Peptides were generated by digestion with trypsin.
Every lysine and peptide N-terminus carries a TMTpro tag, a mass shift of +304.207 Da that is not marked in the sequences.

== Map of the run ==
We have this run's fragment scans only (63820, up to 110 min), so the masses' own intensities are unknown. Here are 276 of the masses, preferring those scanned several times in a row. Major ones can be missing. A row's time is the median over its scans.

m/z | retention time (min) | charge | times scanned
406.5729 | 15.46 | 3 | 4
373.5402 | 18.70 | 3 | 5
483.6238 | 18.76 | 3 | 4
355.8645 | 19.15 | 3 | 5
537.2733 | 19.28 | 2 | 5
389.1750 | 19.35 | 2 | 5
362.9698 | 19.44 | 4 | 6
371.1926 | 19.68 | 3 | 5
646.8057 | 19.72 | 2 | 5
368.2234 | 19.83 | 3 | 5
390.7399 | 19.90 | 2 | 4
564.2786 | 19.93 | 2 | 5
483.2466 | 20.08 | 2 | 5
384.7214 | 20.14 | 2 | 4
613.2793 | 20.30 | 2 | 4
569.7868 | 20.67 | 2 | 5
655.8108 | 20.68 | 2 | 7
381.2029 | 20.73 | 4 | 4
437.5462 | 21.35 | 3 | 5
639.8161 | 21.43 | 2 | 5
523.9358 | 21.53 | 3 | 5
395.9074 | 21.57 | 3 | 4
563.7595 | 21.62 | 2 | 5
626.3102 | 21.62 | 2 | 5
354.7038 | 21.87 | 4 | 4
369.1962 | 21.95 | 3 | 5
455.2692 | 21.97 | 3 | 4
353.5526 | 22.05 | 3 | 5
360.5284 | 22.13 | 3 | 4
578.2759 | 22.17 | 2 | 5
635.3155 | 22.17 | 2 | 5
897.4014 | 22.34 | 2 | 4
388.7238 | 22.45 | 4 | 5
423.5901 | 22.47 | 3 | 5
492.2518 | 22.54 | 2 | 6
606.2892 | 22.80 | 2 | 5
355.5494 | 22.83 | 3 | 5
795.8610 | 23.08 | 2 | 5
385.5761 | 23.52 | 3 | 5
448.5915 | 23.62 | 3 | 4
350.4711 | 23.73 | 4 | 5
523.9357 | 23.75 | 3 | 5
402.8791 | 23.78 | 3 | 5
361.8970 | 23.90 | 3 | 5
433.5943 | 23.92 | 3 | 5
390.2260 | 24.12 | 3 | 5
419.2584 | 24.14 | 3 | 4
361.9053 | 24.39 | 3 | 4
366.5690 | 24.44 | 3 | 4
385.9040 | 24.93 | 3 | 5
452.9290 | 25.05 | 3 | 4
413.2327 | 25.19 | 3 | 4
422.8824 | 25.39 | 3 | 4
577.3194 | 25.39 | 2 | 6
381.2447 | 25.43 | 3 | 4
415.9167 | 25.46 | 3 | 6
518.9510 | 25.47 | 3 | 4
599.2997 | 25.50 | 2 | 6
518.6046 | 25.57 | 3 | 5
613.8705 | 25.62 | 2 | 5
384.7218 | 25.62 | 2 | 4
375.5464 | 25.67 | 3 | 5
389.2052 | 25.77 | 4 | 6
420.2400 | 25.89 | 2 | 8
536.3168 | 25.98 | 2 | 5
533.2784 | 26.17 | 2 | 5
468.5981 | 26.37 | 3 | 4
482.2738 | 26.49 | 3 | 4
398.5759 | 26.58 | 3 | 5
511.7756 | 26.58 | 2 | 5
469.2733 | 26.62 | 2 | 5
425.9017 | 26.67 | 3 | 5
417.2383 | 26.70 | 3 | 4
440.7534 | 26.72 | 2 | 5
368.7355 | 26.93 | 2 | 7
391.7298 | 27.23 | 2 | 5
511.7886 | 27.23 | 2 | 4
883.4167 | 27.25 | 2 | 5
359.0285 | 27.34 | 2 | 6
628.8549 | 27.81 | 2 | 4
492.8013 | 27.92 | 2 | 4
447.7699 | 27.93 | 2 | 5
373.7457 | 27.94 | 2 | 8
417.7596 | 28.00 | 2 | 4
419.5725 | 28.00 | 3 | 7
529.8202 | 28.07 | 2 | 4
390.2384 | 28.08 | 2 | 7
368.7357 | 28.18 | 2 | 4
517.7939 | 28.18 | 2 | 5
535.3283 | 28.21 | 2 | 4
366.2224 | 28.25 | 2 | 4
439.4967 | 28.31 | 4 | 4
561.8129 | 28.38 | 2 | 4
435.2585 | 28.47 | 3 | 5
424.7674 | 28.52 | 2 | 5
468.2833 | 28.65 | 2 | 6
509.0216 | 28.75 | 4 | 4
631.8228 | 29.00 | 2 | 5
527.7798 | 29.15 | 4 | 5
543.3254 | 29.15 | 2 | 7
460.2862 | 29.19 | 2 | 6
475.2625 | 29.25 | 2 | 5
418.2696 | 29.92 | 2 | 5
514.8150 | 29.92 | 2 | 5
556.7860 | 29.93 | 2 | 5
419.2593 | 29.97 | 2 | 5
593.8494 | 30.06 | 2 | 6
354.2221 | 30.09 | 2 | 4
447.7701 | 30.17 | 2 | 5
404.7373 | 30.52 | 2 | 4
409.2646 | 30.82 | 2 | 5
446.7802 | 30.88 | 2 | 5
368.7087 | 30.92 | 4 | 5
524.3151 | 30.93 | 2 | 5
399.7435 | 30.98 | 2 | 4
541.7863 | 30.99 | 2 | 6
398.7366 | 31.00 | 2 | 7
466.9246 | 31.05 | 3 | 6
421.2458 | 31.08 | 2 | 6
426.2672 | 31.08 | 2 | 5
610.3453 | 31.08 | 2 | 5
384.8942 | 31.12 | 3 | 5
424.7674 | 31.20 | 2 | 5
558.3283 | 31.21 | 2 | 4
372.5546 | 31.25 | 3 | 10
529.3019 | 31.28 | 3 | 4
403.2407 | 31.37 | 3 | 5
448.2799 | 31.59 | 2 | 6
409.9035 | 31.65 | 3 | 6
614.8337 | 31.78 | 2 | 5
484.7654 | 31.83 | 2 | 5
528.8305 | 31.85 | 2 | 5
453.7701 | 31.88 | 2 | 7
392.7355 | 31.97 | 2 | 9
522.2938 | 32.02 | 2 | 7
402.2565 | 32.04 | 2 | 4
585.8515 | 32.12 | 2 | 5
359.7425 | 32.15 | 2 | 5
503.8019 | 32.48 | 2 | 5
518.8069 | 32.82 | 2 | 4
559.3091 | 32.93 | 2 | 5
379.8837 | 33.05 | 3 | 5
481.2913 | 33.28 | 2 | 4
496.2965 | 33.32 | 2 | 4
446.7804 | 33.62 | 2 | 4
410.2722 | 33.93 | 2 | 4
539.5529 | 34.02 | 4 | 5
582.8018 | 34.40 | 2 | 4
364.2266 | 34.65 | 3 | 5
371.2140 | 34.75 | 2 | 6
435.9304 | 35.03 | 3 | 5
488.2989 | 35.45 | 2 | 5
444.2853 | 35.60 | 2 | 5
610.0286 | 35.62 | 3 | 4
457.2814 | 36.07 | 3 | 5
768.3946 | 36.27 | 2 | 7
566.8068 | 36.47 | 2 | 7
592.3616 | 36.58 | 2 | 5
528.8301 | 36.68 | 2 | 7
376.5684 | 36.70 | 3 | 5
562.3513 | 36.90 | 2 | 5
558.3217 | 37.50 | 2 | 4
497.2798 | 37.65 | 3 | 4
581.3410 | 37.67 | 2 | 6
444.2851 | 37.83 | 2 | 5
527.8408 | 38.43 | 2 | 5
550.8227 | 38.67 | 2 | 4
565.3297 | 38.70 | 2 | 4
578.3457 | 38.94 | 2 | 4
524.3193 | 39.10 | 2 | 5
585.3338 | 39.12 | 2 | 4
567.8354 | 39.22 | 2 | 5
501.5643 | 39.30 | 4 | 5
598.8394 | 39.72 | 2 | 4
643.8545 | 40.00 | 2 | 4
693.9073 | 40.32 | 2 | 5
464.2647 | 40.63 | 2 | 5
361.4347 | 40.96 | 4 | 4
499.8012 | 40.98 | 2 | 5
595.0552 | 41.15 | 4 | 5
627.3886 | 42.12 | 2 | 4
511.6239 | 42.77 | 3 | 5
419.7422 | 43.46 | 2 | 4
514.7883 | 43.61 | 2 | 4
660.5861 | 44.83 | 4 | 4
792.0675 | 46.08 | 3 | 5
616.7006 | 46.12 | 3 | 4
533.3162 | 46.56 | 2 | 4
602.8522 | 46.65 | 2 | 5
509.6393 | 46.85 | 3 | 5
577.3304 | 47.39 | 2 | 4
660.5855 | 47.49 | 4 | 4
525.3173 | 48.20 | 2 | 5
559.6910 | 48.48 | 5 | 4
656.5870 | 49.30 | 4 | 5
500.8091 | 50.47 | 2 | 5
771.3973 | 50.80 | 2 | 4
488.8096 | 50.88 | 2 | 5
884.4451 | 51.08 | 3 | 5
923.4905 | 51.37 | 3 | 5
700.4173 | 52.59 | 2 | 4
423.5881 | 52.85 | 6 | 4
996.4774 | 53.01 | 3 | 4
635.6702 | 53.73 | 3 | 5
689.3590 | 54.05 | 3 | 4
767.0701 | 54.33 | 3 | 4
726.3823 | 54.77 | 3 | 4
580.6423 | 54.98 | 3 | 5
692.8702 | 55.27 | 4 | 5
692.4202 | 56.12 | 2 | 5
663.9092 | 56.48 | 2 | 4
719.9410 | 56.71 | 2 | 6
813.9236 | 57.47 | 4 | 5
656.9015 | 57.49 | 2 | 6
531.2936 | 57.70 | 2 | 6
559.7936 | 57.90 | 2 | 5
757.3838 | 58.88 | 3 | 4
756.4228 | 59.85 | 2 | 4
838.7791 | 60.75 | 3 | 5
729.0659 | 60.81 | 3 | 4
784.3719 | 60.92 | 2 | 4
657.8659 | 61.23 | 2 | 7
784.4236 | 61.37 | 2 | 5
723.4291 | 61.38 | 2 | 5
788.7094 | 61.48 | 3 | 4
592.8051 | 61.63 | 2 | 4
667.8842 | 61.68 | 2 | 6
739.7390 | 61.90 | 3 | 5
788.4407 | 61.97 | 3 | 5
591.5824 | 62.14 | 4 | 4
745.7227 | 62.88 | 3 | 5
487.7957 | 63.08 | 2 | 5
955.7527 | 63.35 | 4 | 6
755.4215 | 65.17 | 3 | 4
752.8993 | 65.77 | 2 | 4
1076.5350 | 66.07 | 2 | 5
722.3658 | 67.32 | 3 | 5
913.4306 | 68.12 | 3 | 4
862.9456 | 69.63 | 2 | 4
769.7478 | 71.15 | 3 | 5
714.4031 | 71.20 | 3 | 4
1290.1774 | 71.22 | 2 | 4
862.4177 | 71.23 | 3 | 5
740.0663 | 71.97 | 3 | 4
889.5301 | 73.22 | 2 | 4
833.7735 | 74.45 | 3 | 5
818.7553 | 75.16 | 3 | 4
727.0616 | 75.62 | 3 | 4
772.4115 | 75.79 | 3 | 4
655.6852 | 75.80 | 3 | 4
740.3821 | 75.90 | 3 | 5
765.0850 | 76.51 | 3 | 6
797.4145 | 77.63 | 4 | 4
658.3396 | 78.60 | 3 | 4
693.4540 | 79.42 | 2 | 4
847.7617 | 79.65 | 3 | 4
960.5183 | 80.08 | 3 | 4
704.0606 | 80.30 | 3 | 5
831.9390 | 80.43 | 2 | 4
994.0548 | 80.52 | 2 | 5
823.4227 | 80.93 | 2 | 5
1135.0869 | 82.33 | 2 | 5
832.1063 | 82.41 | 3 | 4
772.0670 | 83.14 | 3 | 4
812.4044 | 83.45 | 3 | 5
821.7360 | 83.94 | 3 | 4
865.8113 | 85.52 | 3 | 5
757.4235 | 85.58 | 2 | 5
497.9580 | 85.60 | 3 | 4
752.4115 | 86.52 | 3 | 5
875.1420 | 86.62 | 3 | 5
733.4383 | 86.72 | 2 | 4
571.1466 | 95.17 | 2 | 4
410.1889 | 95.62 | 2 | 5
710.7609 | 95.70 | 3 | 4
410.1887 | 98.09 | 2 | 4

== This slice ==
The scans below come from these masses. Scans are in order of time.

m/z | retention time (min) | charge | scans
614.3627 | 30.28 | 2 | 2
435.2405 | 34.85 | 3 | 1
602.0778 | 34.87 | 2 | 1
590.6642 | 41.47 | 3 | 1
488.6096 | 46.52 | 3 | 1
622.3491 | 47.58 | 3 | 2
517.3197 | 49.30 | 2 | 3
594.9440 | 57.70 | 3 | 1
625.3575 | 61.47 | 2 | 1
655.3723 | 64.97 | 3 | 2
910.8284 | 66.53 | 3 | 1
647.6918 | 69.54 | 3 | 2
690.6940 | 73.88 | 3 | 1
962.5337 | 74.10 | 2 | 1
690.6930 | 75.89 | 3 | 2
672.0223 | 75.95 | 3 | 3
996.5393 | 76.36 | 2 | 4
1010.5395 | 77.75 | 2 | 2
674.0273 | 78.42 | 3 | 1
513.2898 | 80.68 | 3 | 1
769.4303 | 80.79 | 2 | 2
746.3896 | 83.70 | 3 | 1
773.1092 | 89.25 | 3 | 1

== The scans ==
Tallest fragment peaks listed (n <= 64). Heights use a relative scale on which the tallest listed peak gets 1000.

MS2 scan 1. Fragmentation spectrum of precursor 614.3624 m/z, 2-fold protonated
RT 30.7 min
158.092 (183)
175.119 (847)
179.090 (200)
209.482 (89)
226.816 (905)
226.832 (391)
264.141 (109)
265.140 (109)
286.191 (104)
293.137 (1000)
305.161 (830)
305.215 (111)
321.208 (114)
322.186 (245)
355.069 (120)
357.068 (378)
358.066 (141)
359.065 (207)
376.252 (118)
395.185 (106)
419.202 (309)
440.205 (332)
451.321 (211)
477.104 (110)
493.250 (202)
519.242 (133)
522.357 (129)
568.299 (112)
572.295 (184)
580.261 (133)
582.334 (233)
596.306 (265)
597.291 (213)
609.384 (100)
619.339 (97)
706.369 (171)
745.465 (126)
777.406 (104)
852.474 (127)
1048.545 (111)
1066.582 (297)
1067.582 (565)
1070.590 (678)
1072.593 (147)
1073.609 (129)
Peak annotations:
m/z 451.321: y1
m/z 522.357: y2
m/z 609.384: y3
m/z 852.474: y6
m/z 376.252: b1
m/z 619.339: b4
m/z 706.369: b5
m/z 777.406: b6
m/z 305.215: whole tag
Interpretation: ADGASAK
Confidence: 0.45

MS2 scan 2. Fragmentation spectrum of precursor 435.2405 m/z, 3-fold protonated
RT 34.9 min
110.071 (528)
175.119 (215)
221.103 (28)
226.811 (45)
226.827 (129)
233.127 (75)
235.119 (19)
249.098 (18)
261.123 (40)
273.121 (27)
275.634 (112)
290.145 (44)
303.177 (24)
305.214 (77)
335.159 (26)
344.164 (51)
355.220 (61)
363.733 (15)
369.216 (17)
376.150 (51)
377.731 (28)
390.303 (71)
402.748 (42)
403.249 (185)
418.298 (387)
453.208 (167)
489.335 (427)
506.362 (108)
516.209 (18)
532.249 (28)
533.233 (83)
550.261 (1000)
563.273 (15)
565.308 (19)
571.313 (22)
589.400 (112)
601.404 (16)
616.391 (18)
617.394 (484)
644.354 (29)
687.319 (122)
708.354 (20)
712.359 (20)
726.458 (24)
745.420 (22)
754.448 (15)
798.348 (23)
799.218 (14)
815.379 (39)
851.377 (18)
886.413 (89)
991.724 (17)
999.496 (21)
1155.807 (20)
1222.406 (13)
Peak annotations:
m/z 175.119: y1
m/z 290.145: y2
m/z 453.208: y3
m/z 550.261: y4
m/z 275.634: y4^2
m/z 687.319: y5
m/z 344.164: y5^2
m/z 815.379: y6
m/z 886.413: y7
m/z 418.298: b1
m/z 489.335: b2
m/z 617.394: b3
m/z 754.448: b4
m/z 377.731: b4^2
m/z 273.121: y2-NH3
m/z 532.249: y4-H2O
m/z 533.233: y4-NH3
m/z 335.159: y5-H2O^2
m/z 798.348: y6-NH3
m/z 369.216: b4-NH3^2
m/z 390.303: a1
m/z 589.400: a3
m/z 726.458: a4
m/z 233.127: int(PY-CO)
m/z 235.119: int(HP)
m/z 261.123: int(PY)
m/z 376.150: int(PYD)
m/z 110.071: imm(H)
m/z 305.214: whole tag
Interpretation: LAQHPYDR
Confidence: 0.99

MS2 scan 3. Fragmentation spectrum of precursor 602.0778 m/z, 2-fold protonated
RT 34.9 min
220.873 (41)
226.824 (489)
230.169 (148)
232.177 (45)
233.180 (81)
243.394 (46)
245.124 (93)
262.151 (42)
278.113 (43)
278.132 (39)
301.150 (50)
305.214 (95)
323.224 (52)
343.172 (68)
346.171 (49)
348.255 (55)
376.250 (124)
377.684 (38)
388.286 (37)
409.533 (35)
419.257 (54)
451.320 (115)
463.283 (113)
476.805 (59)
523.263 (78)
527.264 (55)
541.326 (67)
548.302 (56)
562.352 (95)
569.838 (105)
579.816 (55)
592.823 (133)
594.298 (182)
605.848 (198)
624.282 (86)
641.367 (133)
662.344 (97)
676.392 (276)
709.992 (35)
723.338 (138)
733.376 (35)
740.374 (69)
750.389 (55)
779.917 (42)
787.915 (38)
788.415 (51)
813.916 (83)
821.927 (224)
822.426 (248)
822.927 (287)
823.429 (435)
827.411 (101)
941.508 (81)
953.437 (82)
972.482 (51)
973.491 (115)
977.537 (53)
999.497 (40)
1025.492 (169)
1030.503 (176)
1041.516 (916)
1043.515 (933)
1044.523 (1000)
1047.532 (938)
Peak annotations: none made
Interpretation: none found

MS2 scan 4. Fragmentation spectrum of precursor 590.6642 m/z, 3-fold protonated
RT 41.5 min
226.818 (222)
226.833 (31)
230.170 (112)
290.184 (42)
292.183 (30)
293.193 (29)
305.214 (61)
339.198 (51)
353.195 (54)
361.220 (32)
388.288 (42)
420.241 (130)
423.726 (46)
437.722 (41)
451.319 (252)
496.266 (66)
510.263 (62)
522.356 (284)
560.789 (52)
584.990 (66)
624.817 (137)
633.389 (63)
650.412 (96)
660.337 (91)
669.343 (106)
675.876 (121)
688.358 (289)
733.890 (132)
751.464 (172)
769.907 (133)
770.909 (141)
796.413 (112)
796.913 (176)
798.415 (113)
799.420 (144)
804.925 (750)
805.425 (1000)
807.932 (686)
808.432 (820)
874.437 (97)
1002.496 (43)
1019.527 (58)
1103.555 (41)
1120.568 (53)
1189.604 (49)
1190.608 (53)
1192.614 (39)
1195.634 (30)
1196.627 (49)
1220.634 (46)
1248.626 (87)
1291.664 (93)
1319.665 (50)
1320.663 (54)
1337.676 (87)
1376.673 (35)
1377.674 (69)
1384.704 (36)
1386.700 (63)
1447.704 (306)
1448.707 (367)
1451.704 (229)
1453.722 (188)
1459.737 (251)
Peak annotations:
m/z 451.319: y1
m/z 522.356: y2
m/z 650.412: y3
m/z 751.464: y4
m/z 675.876: y8^2
m/z 420.241: b1
m/z 353.195: b3^2
m/z 1019.527: b5
m/z 510.263: b5^2
m/z 1120.568: b6
m/z 560.789: b6^2
m/z 1248.626: b7
m/z 624.817: b7^2
m/z 1319.665: b8
m/z 660.337: b8^2
m/z 633.389: y3-NH3
m/z 688.358: b3-NH3
m/z 874.437: b4-NH3
m/z 437.722: b4-NH3^2
m/z 1002.496: b5-NH3
m/z 1220.634: a7
m/z 1291.664: a8
m/z 584.990: precursor-NH3^3
m/z 305.214: whole tag
m/z 1320.663: b8 isotope
Interpretation: DREWQTQAK
Confidence: 0.99

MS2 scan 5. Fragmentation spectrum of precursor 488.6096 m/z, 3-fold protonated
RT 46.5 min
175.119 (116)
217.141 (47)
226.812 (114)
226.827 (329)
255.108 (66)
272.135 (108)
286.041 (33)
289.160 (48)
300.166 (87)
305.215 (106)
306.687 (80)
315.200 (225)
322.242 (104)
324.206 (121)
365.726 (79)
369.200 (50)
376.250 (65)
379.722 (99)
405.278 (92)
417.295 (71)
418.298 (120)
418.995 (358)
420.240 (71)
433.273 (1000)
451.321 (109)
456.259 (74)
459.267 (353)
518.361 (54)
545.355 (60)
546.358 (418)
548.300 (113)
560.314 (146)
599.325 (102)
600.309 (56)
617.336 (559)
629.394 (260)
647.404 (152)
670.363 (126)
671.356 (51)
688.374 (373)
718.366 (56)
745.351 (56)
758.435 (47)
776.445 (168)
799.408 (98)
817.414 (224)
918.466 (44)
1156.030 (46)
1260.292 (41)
Peak annotations:
m/z 175.119: y1
m/z 289.160: y2
m/z 459.267: y4
m/z 560.314: y5
m/z 617.336: y6
m/z 688.374: y7
m/z 817.414: y8
m/z 918.466: y9
m/z 433.273: b1
m/z 546.358: b2
m/z 647.404: b3
m/z 776.445: b4
m/z 272.135: y2-NH3
m/z 599.325: y6-H2O
m/z 600.309: y6-NH3
m/z 300.166: y6-H2O^2
m/z 670.363: y7-H2O
m/z 799.408: y8-H2O
m/z 629.394: b3-H2O
m/z 758.435: b4-H2O
m/z 405.278: a1
m/z 518.361: a2
m/z 305.215: whole tag
Interpretation: QLTEAGTGLNR
Confidence: 0.99

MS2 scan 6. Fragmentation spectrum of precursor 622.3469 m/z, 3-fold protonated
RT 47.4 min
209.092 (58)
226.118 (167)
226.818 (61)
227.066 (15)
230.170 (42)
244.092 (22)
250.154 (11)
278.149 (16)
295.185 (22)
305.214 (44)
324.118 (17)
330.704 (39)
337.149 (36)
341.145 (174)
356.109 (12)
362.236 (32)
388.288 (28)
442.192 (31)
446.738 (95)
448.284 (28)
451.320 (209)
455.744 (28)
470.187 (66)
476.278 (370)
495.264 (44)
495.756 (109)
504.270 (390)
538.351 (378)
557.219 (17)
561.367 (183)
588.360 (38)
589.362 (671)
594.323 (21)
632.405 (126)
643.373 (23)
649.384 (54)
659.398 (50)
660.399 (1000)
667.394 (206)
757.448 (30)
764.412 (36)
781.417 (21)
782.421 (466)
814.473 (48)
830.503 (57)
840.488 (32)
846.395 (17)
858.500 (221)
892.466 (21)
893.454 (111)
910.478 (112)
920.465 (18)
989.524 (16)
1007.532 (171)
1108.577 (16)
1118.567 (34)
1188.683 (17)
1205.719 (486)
Peak annotations:
m/z 451.320: y1
m/z 538.351: y2
m/z 667.394: y3
m/z 782.421: y4
m/z 910.478: y5
m/z 455.744: y5^2
m/z 1007.532: y6
m/z 504.270: y6^2
m/z 1108.577: y7
m/z 362.236: b1
m/z 476.278: b2
m/z 589.362: b3
m/z 660.399: b4
m/z 757.448: b5
m/z 858.500: b6
m/z 649.384: y3-H2O
m/z 764.412: y4-H2O
m/z 892.466: y5-H2O
m/z 893.454: y5-NH3
m/z 446.738: y5-H2O^2
m/z 989.524: y6-H2O
m/z 495.264: y6-H2O^2
m/z 495.756: y6-NH3^2
m/z 643.373: b4-NH3
m/z 840.488: b6-H2O
m/z 448.284: a2
m/z 561.367: a3
m/z 632.405: a4
m/z 830.503: a6
m/z 226.118: int(PQ)
m/z 244.092: int(QD)
m/z 341.145: int(PQD)
m/z 442.192: int(TPQD)
m/z 470.187: int(PQDE)
m/z 557.219: int(PQDES)
m/z 305.214: whole tag
Interpretation: GNLAPTPQDESK
Confidence: 0.99

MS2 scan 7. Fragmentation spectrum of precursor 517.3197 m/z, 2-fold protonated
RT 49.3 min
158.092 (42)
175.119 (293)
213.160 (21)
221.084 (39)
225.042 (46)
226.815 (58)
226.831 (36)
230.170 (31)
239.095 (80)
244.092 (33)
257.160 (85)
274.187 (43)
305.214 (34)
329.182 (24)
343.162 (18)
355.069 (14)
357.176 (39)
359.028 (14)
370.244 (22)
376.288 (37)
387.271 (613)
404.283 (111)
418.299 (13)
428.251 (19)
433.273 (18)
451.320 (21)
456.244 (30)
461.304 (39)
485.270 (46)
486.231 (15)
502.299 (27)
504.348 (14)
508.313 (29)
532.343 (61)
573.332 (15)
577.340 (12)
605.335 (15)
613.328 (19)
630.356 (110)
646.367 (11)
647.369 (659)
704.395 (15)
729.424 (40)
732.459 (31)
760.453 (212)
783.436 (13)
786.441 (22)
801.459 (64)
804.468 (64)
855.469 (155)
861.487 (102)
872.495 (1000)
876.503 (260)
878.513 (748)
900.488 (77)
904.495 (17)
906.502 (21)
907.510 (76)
Peak annotations:
m/z 175.119: y1
m/z 274.187: y2
m/z 387.271: y3
m/z 502.299: y4
m/z 573.332: y5
m/z 630.356: y6
m/z 404.283: b1
m/z 461.304: b2
m/z 532.343: b3
m/z 647.369: b4
m/z 760.453: b5
m/z 158.092: y1-NH3
m/z 257.160: y2-NH3
m/z 370.244: y3-NH3
m/z 485.270: y4-NH3
m/z 613.328: y6-NH3
m/z 376.288: a1
m/z 504.348: a3
m/z 732.459: a5
m/z 508.313: precursor-H2O^2
m/z 213.160: int(IV)
m/z 244.092: int(GAD)
m/z 357.176: int(GADI)
m/z 305.214: whole tag
Interpretation: VGADIVR
Confidence: 0.99

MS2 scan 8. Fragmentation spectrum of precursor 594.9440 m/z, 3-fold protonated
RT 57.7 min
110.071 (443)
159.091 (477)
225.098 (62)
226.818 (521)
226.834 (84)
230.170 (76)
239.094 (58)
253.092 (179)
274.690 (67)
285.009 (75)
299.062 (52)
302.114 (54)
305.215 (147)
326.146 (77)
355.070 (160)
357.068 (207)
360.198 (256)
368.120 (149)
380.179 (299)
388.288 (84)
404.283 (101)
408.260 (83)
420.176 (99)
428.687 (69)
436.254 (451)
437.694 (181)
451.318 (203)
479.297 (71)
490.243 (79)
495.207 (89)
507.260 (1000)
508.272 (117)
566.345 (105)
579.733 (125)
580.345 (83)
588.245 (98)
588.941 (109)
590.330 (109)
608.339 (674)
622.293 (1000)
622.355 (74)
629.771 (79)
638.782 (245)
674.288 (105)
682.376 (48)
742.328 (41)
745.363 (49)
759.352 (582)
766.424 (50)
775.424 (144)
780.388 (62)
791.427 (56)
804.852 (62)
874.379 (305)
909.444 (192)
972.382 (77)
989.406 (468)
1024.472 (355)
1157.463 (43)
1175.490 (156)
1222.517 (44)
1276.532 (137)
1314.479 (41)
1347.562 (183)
Peak annotations:
m/z 360.198: y3
m/z 622.293: y5
m/z 759.352: y6
m/z 380.179: y6^2
m/z 874.379: y7
m/z 437.694: y7^2
m/z 989.406: y8
m/z 495.207: y8^2
m/z 1175.490: y9
m/z 588.245: y9^2
m/z 1276.532: y10
m/z 1347.562: y11
m/z 674.288: y11^2
m/z 436.254: b1
m/z 608.339: b3
m/z 909.444: b5
m/z 1024.472: b6
m/z 638.782: b8^2
m/z 804.852: b11^2
m/z 490.243: y4-NH3
m/z 742.328: y6-NH3
m/z 428.687: y7-H2O^2
m/z 972.382: y8-NH3
m/z 579.733: y9-NH3^2
m/z 590.330: b3-H2O
m/z 629.771: b8-H2O^2
m/z 408.260: a1
m/z 479.297: a2
m/z 580.345: a3
m/z 588.941: precursor-H2O^3
m/z 225.098: int(DH-CO)
m/z 253.092: int(DH)
m/z 302.114: int(WD)
m/z 368.120: int(DDH)
m/z 110.071: imm(H)
m/z 159.091: imm(W)
m/z 305.215: whole tag
Interpretation: MATWDDHDFGQR
Confidence: 0.99

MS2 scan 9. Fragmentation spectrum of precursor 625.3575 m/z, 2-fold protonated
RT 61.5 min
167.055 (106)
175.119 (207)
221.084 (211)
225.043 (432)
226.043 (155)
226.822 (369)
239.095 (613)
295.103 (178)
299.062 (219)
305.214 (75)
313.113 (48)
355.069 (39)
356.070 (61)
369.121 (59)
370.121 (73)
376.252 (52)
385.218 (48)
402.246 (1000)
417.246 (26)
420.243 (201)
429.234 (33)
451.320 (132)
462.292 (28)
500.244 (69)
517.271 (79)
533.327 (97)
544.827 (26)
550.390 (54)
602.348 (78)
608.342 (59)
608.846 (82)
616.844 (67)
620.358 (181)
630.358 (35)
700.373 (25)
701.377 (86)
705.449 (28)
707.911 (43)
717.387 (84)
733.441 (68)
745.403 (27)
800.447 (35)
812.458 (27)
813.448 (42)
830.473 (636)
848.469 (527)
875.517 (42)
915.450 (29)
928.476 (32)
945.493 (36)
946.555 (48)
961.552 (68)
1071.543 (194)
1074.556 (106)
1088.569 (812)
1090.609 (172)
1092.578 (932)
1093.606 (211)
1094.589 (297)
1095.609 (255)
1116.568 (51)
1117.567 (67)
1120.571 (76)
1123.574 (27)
Peak annotations:
m/z 175.119: y1
m/z 402.246: y3
m/z 517.271: y4
m/z 630.358: y5
m/z 717.387: y6
m/z 830.473: y7
m/z 420.243: b1
m/z 533.327: b2
m/z 620.358: b3
m/z 733.441: b4
m/z 848.469: b5
m/z 961.552: b6
m/z 385.218: y3-NH3
m/z 500.244: y4-NH3
m/z 812.458: y7-H2O
m/z 813.448: y7-NH3
m/z 602.348: b3-H2O
m/z 705.449: a4
m/z 616.844: precursor-NH3^2
m/z 429.234: int(LSID)
m/z 305.214: whole tag
Interpretation: DLSIDLNR
Confidence: 0.99

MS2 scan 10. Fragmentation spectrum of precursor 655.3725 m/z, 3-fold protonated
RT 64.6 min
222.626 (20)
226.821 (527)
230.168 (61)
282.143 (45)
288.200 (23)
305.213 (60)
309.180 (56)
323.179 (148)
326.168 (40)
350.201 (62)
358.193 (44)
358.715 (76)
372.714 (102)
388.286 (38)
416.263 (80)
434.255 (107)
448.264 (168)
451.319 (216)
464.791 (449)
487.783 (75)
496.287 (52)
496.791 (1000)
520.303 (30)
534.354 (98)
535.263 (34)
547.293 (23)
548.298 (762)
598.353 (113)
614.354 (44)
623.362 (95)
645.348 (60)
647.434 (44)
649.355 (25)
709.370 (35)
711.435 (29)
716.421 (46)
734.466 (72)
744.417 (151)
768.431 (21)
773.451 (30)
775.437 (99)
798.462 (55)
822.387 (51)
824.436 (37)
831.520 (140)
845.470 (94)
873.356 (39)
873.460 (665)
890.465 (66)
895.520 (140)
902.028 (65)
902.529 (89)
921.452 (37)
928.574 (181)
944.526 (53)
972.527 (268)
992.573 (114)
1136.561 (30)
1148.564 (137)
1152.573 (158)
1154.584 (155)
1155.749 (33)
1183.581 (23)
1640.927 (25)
Peak annotations:
m/z 451.319: y1
m/z 598.353: y2
m/z 711.435: y3
m/z 798.462: y4
m/z 895.520: y5
m/z 448.264: y5^2
m/z 992.573: y6
m/z 496.791: y6^2
m/z 434.255: b1
m/z 548.298: b2
m/z 645.348: b3
m/z 744.417: b4
m/z 873.460: b5
m/z 972.527: b6
m/z 534.354: y2-CH4SO
m/z 647.434: y3-CH4SO
m/z 734.466: y4-CH4SO
m/z 831.520: y5-CH4SO
m/z 416.263: y5-CH4SO^2
m/z 928.574: y6-CH4SO
m/z 464.791: y6-CH4SO^2
m/z 487.783: y6-H2O^2
m/z 520.303: a2
m/z 716.421: a4
m/z 845.470: a5
m/z 282.143: int(PPS)
m/z 326.168: int(PVE)
m/z 305.213: whole tag
Interpretation: ENPVEVPPSLM[Oxidation]K
Confidence: 0.99

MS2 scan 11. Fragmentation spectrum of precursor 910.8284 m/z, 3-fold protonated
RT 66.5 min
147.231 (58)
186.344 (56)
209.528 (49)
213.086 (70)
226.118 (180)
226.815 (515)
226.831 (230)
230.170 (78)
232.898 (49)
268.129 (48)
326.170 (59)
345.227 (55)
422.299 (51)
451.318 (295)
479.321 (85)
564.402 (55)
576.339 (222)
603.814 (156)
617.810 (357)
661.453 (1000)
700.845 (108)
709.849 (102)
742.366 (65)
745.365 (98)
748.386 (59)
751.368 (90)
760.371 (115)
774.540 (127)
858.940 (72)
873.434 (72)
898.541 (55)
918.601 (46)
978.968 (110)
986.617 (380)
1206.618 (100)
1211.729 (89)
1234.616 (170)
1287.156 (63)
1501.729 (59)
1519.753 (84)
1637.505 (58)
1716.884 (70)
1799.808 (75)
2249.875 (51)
Peak annotations:
m/z 451.318: y1
m/z 564.402: y2
m/z 661.453: y3
m/z 774.540: y4
m/z 986.617: y6
m/z 1211.729: y8
m/z 576.339: b2
m/z 748.386: b4
m/z 1234.616: b8
m/z 617.810: b8^2
m/z 709.849: b10^2
m/z 1519.753: b11
m/z 760.371: b11^2
m/z 978.968: b15^2
m/z 700.845: b10-H2O^2
m/z 1501.729: b11-H2O
m/z 751.368: b11-H2O^2
m/z 1206.618: a8
m/z 213.086: int(PD)
m/z 226.118: int(QP)
m/z 326.170: int(PDI)
Interpretation: RN[Deamidated]GDMLNQPSTPQPDIPLK
Confidence: 0.98

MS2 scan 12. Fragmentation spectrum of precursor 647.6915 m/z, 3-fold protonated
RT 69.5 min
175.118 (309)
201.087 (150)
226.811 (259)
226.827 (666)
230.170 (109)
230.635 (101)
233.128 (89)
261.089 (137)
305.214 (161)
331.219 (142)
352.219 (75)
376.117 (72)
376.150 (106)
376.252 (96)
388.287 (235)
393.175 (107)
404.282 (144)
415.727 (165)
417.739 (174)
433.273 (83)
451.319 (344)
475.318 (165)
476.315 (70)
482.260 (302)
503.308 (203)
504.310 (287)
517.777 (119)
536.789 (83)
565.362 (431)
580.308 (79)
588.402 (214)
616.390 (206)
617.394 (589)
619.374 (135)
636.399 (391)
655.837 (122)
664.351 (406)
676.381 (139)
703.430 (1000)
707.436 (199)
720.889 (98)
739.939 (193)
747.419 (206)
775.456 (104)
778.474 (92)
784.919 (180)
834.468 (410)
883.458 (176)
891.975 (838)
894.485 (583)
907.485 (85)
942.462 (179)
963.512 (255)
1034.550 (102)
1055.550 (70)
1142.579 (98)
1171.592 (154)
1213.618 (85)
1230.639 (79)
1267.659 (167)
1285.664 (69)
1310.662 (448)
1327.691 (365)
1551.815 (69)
Peak annotations:
m/z 451.319: y1
m/z 565.362: y2
m/z 636.399: y3
m/z 707.436: y4
m/z 778.474: y5
m/z 404.282: b1
m/z 475.318: b2
m/z 588.402: b3
m/z 703.430: b4
m/z 834.468: b5
m/z 963.512: b6
m/z 1034.550: b7
m/z 619.374: y3-NH3
m/z 376.117: int(DME)
m/z 305.214: whole tag
Interpretation: VALDMEAEAAANK
Confidence: 0.99

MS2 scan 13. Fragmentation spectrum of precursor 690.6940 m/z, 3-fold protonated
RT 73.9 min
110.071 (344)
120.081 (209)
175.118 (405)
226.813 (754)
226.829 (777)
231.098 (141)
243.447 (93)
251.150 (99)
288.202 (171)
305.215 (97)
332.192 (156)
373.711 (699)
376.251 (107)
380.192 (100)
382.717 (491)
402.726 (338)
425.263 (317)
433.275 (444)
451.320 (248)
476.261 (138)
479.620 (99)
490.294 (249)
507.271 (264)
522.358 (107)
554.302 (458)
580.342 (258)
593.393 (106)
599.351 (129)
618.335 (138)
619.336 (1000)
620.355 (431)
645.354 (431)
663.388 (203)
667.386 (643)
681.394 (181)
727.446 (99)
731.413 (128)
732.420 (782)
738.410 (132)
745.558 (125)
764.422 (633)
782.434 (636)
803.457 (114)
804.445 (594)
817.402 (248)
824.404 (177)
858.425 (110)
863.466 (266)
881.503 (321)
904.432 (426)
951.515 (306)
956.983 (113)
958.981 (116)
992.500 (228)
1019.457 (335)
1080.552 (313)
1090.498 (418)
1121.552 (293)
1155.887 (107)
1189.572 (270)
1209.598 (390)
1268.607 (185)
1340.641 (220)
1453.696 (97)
Peak annotations:
m/z 175.118: y1
m/z 288.202: y2
m/z 645.354: y5
m/z 817.402: y7
m/z 904.432: y8
m/z 1019.457: y9
m/z 1090.498: y10
m/z 1189.572: y11
m/z 433.275: b1
m/z 580.342: b2
m/z 681.394: b3
m/z 782.434: b4
m/z 881.503: b5
m/z 764.422: b4-H2O
m/z 120.081: imm(F)
m/z 305.215: whole tag
Interpretation: QFTTVVADSGDIES[Formyl]IR
Confidence: 0.85

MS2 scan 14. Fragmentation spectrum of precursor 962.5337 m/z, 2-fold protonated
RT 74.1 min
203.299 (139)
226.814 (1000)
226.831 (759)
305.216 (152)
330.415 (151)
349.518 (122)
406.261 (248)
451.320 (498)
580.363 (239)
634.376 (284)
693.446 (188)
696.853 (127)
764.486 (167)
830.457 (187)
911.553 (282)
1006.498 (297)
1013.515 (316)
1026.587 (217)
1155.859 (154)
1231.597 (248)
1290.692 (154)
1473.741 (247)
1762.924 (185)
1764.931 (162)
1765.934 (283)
Peak annotations:
m/z 451.320: y1
m/z 580.363: y2
m/z 693.446: y3
m/z 764.486: y4
m/z 911.553: y5
m/z 1026.587: y6
m/z 1290.692: y8
m/z 406.261: b1
m/z 634.376: b3
m/z 1013.515: b6
m/z 1473.741: b10
m/z 305.216: whole tag
Interpretation: TVEYTDFALEK
Confidence: 0.99

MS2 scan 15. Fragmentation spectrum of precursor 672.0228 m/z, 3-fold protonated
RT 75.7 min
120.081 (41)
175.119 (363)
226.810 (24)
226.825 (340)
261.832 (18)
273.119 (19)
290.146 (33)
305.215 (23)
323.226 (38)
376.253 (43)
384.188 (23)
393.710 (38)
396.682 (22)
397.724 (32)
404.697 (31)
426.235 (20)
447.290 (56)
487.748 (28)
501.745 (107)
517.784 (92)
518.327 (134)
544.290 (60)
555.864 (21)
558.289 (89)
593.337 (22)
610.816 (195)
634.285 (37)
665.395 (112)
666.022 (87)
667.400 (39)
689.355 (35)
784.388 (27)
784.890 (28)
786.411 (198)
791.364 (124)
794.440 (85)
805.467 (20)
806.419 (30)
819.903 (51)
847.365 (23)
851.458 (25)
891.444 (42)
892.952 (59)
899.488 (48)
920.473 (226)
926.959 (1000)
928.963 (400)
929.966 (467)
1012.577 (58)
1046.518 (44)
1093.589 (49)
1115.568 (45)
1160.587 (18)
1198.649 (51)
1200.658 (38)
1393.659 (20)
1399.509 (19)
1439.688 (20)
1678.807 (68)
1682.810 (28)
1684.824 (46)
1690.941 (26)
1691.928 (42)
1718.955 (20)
Peak annotations:
m/z 175.119: y1
m/z 290.146: y2
m/z 689.355: y6
m/z 786.411: y7
m/z 393.710: y7^2
m/z 899.488: y8
m/z 1012.577: y9
m/z 610.816: y11^2
m/z 784.388: y14^2
m/z 819.903: y15^2
m/z 376.253: b1
m/z 447.290: b2
m/z 518.327: b3
m/z 665.395: b4
m/z 794.440: b5
m/z 851.458: b6
m/z 1115.568: b8
m/z 273.119: y2-NH3
m/z 666.022: precursor-H2O^3
m/z 384.188: int(PASQ)
m/z 120.081: imm(F)
m/z 305.215: whole tag
m/z 784.890: y14^2 isotope
Interpretation: AAAFEGELIPASQIDR with a sodium ion in place of a proton (+21.982 Da); the site is not settled
Confidence: 0.90

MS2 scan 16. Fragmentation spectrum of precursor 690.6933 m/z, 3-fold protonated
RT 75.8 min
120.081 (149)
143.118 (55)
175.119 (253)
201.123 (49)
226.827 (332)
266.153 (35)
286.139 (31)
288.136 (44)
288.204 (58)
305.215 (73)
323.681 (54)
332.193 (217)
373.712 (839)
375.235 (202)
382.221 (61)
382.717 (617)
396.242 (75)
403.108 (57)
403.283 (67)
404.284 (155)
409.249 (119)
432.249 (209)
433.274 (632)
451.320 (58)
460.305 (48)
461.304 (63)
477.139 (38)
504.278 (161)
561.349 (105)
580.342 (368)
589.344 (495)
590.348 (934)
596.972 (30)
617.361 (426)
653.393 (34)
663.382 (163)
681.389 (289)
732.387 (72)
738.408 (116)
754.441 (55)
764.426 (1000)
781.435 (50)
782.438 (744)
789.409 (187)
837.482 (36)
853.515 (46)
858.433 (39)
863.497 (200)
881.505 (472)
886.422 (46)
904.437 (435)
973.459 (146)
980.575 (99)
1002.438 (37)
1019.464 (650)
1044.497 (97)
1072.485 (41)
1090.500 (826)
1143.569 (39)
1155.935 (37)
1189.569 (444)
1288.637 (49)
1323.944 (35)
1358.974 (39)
The same precursor as scan 13, but 2 min later. A modification may sit on another residue here, which would move the fragments between the two sites. The peaks in common include that scan's b4, b5, y1, y2, y8, y9, y10 and y11.
Peak annotations:
m/z 175.119: y1
m/z 288.204: y2
m/z 375.235: y3
m/z 504.278: y4
m/z 617.361: y5
m/z 732.387: y6
m/z 789.409: y7
m/z 904.437: y8
m/z 1019.464: y9
m/z 1090.500: y10
m/z 1189.569: y11
m/z 1288.637: y12
m/z 433.274: b1
m/z 580.342: b2
m/z 681.389: b3
m/z 782.438: b4
m/z 881.505: b5
m/z 980.575: b6
m/z 886.422: y8-H2O
m/z 1002.438: y9-NH3
m/z 1072.485: y10-H2O
m/z 663.382: b3-H2O
m/z 764.426: b4-H2O
m/z 863.497: b5-H2O
m/z 653.393: a3
m/z 754.441: a4
m/z 853.515: a5
m/z 201.123: int(TV)
m/z 286.139: int(VAD)
m/z 403.108: int(DS[Formyl]GD)
m/z 120.081: imm(F)
m/z 305.215: whole tag
Interpretation: QFTTVVADS[Formyl]GDIESIR
Confidence: 0.90

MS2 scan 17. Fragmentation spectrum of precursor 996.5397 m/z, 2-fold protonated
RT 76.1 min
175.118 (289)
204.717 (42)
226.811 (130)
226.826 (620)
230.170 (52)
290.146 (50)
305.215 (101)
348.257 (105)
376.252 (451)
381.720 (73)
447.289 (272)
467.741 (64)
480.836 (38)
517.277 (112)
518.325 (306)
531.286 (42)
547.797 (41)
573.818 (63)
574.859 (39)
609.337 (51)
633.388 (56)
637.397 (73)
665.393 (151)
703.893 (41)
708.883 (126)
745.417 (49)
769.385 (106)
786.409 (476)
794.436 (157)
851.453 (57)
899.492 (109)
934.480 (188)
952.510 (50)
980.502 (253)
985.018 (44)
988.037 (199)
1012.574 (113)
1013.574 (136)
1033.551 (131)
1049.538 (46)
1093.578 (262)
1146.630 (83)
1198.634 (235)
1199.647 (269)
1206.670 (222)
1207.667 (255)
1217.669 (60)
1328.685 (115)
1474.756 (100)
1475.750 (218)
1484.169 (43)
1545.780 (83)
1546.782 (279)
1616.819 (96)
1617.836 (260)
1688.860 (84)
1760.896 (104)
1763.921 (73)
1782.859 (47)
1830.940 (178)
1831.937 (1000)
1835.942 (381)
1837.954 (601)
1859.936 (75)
Compared with scan 15, the neutral mass is about 21.98 Da lighter. The peaks in common include that scan's b4, b5, b6, y1, y2, y7, y8 and y9. Shifted by that mass: scan 15's b8 to 1093.578.
Peak annotations:
m/z 175.118: y1
m/z 290.146: y2
m/z 531.286: y4
m/z 786.409: y7
m/z 899.492: y8
m/z 1012.574: y9
m/z 1198.634: y11
m/z 1474.756: y13
m/z 1545.780: y14
m/z 1616.819: y15
m/z 376.252: b1
m/z 447.289: b2
m/z 518.325: b3
m/z 665.393: b4
m/z 794.436: b5
m/z 851.453: b6
m/z 980.502: b7
m/z 1093.578: b8
m/z 1206.670: b9
m/z 769.385: y7-NH3
m/z 348.257: a1
m/z 637.397: a4
m/z 952.510: a7
m/z 988.037: precursor-NH3^2
m/z 305.215: whole tag
m/z 1013.574: y9 isotope
m/z 1199.647: y11 isotope
m/z 1207.667: b9 isotope
Interpretation: AAAFEGELIPASQIDR
Confidence: 0.99

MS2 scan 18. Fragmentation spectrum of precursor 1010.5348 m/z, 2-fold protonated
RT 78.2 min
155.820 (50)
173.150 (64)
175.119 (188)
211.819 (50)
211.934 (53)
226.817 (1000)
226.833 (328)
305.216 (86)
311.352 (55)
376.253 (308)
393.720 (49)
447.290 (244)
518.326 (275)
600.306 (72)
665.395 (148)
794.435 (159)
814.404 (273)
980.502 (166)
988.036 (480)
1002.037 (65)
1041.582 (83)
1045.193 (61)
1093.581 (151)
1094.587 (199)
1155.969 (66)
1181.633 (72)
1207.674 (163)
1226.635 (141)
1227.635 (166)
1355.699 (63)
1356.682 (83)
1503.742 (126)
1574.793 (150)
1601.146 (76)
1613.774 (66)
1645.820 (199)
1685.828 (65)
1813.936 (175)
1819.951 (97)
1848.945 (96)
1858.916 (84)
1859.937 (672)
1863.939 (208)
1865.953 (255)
Against scan 17, this peptide measures about 27.99 Da heavier. Recurring here: scan 17's b1, b2, b3, b4, b5, b7, b8 and y1. Moved by the same mass: that scan's y7 to 814.404, y11 to 1226.635.
Peak annotations:
m/z 175.119: y1
m/z 814.404: y7
m/z 1226.635: y11
m/z 1355.699: y12
m/z 376.253: b1
m/z 447.290: b2
m/z 518.326: b3
m/z 665.395: b4
m/z 794.435: b5
m/z 980.502: b7
m/z 1093.581: b8
m/z 1002.037: precursor-NH3^2
m/z 305.216: whole tag
m/z 1094.587: b8 isotope
m/z 1227.635: y11 isotope
Interpretation: AAAFEGELIPAS[Formyl]QIDR
Confidence: 0.80

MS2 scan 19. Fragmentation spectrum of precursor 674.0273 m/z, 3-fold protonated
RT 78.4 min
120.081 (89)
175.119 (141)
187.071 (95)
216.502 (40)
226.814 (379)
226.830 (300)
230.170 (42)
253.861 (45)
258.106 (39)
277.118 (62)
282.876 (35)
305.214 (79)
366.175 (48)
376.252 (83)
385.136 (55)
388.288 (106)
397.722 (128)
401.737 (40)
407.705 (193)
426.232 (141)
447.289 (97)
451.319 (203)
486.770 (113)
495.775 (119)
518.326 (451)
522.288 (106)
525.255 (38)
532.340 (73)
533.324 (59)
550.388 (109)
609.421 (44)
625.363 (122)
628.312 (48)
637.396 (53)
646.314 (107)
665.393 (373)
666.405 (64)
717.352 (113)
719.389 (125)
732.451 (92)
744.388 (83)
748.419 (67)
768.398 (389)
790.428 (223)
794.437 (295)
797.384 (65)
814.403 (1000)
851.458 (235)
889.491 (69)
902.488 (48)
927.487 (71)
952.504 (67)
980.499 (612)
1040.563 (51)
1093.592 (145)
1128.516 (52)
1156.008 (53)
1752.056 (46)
Compared with scan 17, the neutral mass is about 28.00 Da heavier. Shared peaks include that scan's b2, b3, b4, b5, b6, b7, b8 and y1. Shifted by that mass: scan 17's y7 to 814.403, y8 to 927.487, y9 to 1040.563.
Peak annotations:
m/z 175.119: y1
m/z 646.314: y5
m/z 717.352: y6
m/z 814.403: y7
m/z 407.705: y7^2
m/z 927.487: y8
m/z 1040.563: y9
m/z 376.252: b1
m/z 447.289: b2
m/z 518.326: b3
m/z 665.393: b4
m/z 794.437: b5
m/z 851.458: b6
m/z 980.499: b7
m/z 1093.592: b8
m/z 628.312: y5-H2O
m/z 797.384: y7-NH3
m/z 637.396: a4
m/z 952.504: a7
m/z 187.071: int(EG)
m/z 277.118: int(FE)
m/z 120.081: imm(F)
m/z 305.214: whole tag
Interpretation: AAAFEGELIPAS[Formyl]QIDR
Confidence: 0.85

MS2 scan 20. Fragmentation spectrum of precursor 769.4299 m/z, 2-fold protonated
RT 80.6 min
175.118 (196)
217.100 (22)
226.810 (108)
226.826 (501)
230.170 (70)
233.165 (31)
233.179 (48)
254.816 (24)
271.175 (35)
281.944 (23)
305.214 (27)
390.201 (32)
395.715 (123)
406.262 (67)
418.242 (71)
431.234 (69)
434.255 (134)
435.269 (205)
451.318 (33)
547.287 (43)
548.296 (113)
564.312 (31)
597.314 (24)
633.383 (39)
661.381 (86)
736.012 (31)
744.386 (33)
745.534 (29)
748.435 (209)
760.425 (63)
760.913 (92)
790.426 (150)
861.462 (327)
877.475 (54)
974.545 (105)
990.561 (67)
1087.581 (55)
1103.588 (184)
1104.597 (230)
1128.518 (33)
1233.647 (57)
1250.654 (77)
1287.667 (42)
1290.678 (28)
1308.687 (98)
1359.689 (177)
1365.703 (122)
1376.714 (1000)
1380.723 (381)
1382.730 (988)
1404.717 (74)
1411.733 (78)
Peak annotations:
m/z 175.118: y1
m/z 435.269: y3
m/z 564.312: y4
m/z 748.435: y6
m/z 877.475: y7
m/z 990.561: y8
m/z 1104.597: y9
m/z 434.255: b1
m/z 548.296: b2
m/z 661.381: b3
m/z 790.426: b4
m/z 861.462: b5
m/z 974.545: b6
m/z 1103.588: b7
m/z 1250.654: b8
m/z 271.175: y2-NH3
m/z 418.242: y3-NH3
m/z 547.287: y4-NH3
m/z 1087.581: y9-NH3
m/z 406.262: a1
m/z 633.383: a3
m/z 760.425: precursor-H2O^2
m/z 760.913: precursor-NH3^2
m/z 390.201: int(IEF)
m/z 305.214: whole tag
Interpretation: ENLEAIEFLR
Confidence: 0.99

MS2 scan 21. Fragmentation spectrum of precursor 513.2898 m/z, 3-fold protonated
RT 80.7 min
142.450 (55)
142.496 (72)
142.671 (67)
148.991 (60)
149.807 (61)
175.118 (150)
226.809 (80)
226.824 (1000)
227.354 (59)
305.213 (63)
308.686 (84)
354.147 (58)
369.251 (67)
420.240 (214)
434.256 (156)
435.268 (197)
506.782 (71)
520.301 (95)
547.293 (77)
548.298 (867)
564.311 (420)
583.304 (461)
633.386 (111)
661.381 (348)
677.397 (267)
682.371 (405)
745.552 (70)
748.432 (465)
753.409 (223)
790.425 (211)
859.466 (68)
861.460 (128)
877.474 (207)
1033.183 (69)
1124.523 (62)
Same neutral mass as scan 20, at another charge and at about the same time. The peaks in common include scan 20's b3, b4, b5, y1, y3, y4, y6 and y7.
Peak annotations:
m/z 175.118: y1
m/z 435.268: y3
m/z 564.311: y4
m/z 677.397: y5
m/z 748.432: y6
m/z 877.474: y7
m/z 434.256: b1
m/z 548.298: b2
m/z 661.381: b3
m/z 790.425: b4
m/z 861.460: b5
m/z 859.466: y7-H2O
m/z 520.301: a2
m/z 633.386: a3
m/z 305.213: whole tag
Interpretation: ENLEAIEFLR
Confidence: 0.99

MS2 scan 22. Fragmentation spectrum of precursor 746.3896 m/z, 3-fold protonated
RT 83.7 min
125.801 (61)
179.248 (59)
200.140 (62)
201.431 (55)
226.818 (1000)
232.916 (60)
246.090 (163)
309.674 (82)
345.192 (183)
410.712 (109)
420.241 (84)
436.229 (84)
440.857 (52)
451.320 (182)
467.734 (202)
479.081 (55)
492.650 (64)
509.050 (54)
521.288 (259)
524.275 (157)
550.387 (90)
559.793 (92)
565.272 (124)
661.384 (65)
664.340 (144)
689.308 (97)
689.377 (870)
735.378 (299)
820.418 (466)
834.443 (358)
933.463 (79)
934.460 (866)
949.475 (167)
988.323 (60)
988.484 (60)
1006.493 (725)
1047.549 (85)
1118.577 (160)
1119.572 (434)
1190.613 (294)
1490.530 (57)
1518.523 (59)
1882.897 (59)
Peak annotations:
m/z 436.229: y3
m/z 565.272: y4
m/z 664.340: y5
m/z 735.378: y6
m/z 834.443: y7
m/z 949.475: y8
m/z 1006.493: y9
m/z 1119.572: y10
m/z 1190.613: y11
m/z 420.241: b1
m/z 521.288: b2
m/z 689.377: b4
m/z 820.418: b5
m/z 934.460: b6
m/z 1047.549: b7
m/z 1118.577: b8
m/z 988.484: y9-H2O
m/z 661.384: a4
m/z 246.090: int(MN)
Interpretation: DTPAMNIAIGDVAVENFR
Confidence: 0.99

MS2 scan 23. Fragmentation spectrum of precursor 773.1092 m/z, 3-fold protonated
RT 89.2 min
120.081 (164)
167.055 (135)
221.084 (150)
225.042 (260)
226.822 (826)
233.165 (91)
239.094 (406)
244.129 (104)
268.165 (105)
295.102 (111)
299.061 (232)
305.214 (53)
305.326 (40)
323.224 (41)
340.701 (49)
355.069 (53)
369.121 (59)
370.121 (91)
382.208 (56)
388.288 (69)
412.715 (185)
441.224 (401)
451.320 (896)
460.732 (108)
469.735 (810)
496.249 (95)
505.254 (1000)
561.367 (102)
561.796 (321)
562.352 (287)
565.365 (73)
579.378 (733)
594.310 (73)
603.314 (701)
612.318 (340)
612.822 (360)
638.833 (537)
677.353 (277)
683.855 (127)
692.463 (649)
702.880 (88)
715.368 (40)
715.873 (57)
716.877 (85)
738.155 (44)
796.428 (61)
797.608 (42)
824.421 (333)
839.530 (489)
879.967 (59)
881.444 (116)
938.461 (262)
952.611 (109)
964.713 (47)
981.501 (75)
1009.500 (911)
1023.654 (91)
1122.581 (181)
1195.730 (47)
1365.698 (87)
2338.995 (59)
Peak annotations:
m/z 451.320: y1
m/z 579.378: y2
m/z 692.463: y3
m/z 839.530: y4
m/z 952.611: y5
m/z 1023.654: y6
m/z 1195.730: y8
m/z 677.353: b5
m/z 824.421: b6
m/z 881.444: b7
m/z 938.461: b8
m/z 1009.500: b9
m/z 1122.581: b10
m/z 1365.698: b13
m/z 561.367: y2-H2O
m/z 562.352: y2-NH3
m/z 796.428: a6
m/z 981.501: a9
m/z 244.129: int(TAA)
m/z 120.081: imm(F)
m/z 305.214: whole tag
Interpretation: NSGGGFGGAITAALFLQK
Confidence: 0.99

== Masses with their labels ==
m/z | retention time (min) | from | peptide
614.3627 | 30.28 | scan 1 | ADGASAK (only a guess)
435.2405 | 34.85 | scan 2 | LAQHPYDR
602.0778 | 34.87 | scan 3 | unknown
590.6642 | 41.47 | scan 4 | DREWQTQAK
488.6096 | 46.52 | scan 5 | QLTEAGTGLNR
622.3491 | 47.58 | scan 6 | GNLAPTPQDESK
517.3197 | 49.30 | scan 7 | VGADIVR
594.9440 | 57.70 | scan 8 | MATWDDHDFGQR
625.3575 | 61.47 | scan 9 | DLSIDLNR
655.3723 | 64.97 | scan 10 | ENPVEVPPSLM[Oxidation]K
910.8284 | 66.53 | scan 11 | RN[Deamidated]GDMLNQPSTPQPDIPLK
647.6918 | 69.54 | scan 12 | VALDMEAEAAANK
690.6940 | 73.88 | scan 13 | QFTTVVADSGDIES[Formyl]IR
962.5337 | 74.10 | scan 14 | TVEYTDFALEK
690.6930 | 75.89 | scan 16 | QFTTVVADS[Formyl]GDIESIR
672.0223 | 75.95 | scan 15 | AAAFEGELIPASQIDR and a sodium ion in place of a proton (+21.982 Da), position not fixed by the fragments
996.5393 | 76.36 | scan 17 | AAAFEGELIPASQIDR
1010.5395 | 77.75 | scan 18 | AAAFEGELIPAS[Formyl]QIDR (uncertain)
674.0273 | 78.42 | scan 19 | AAAFEGELIPAS[Formyl]QIDR
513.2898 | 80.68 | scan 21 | ENLEAIEFLR
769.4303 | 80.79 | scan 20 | ENLEAIEFLR
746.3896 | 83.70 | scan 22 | DTPAMNIAIGDVAVENFR
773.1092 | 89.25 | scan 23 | NSGGGFGGAITAALFLQK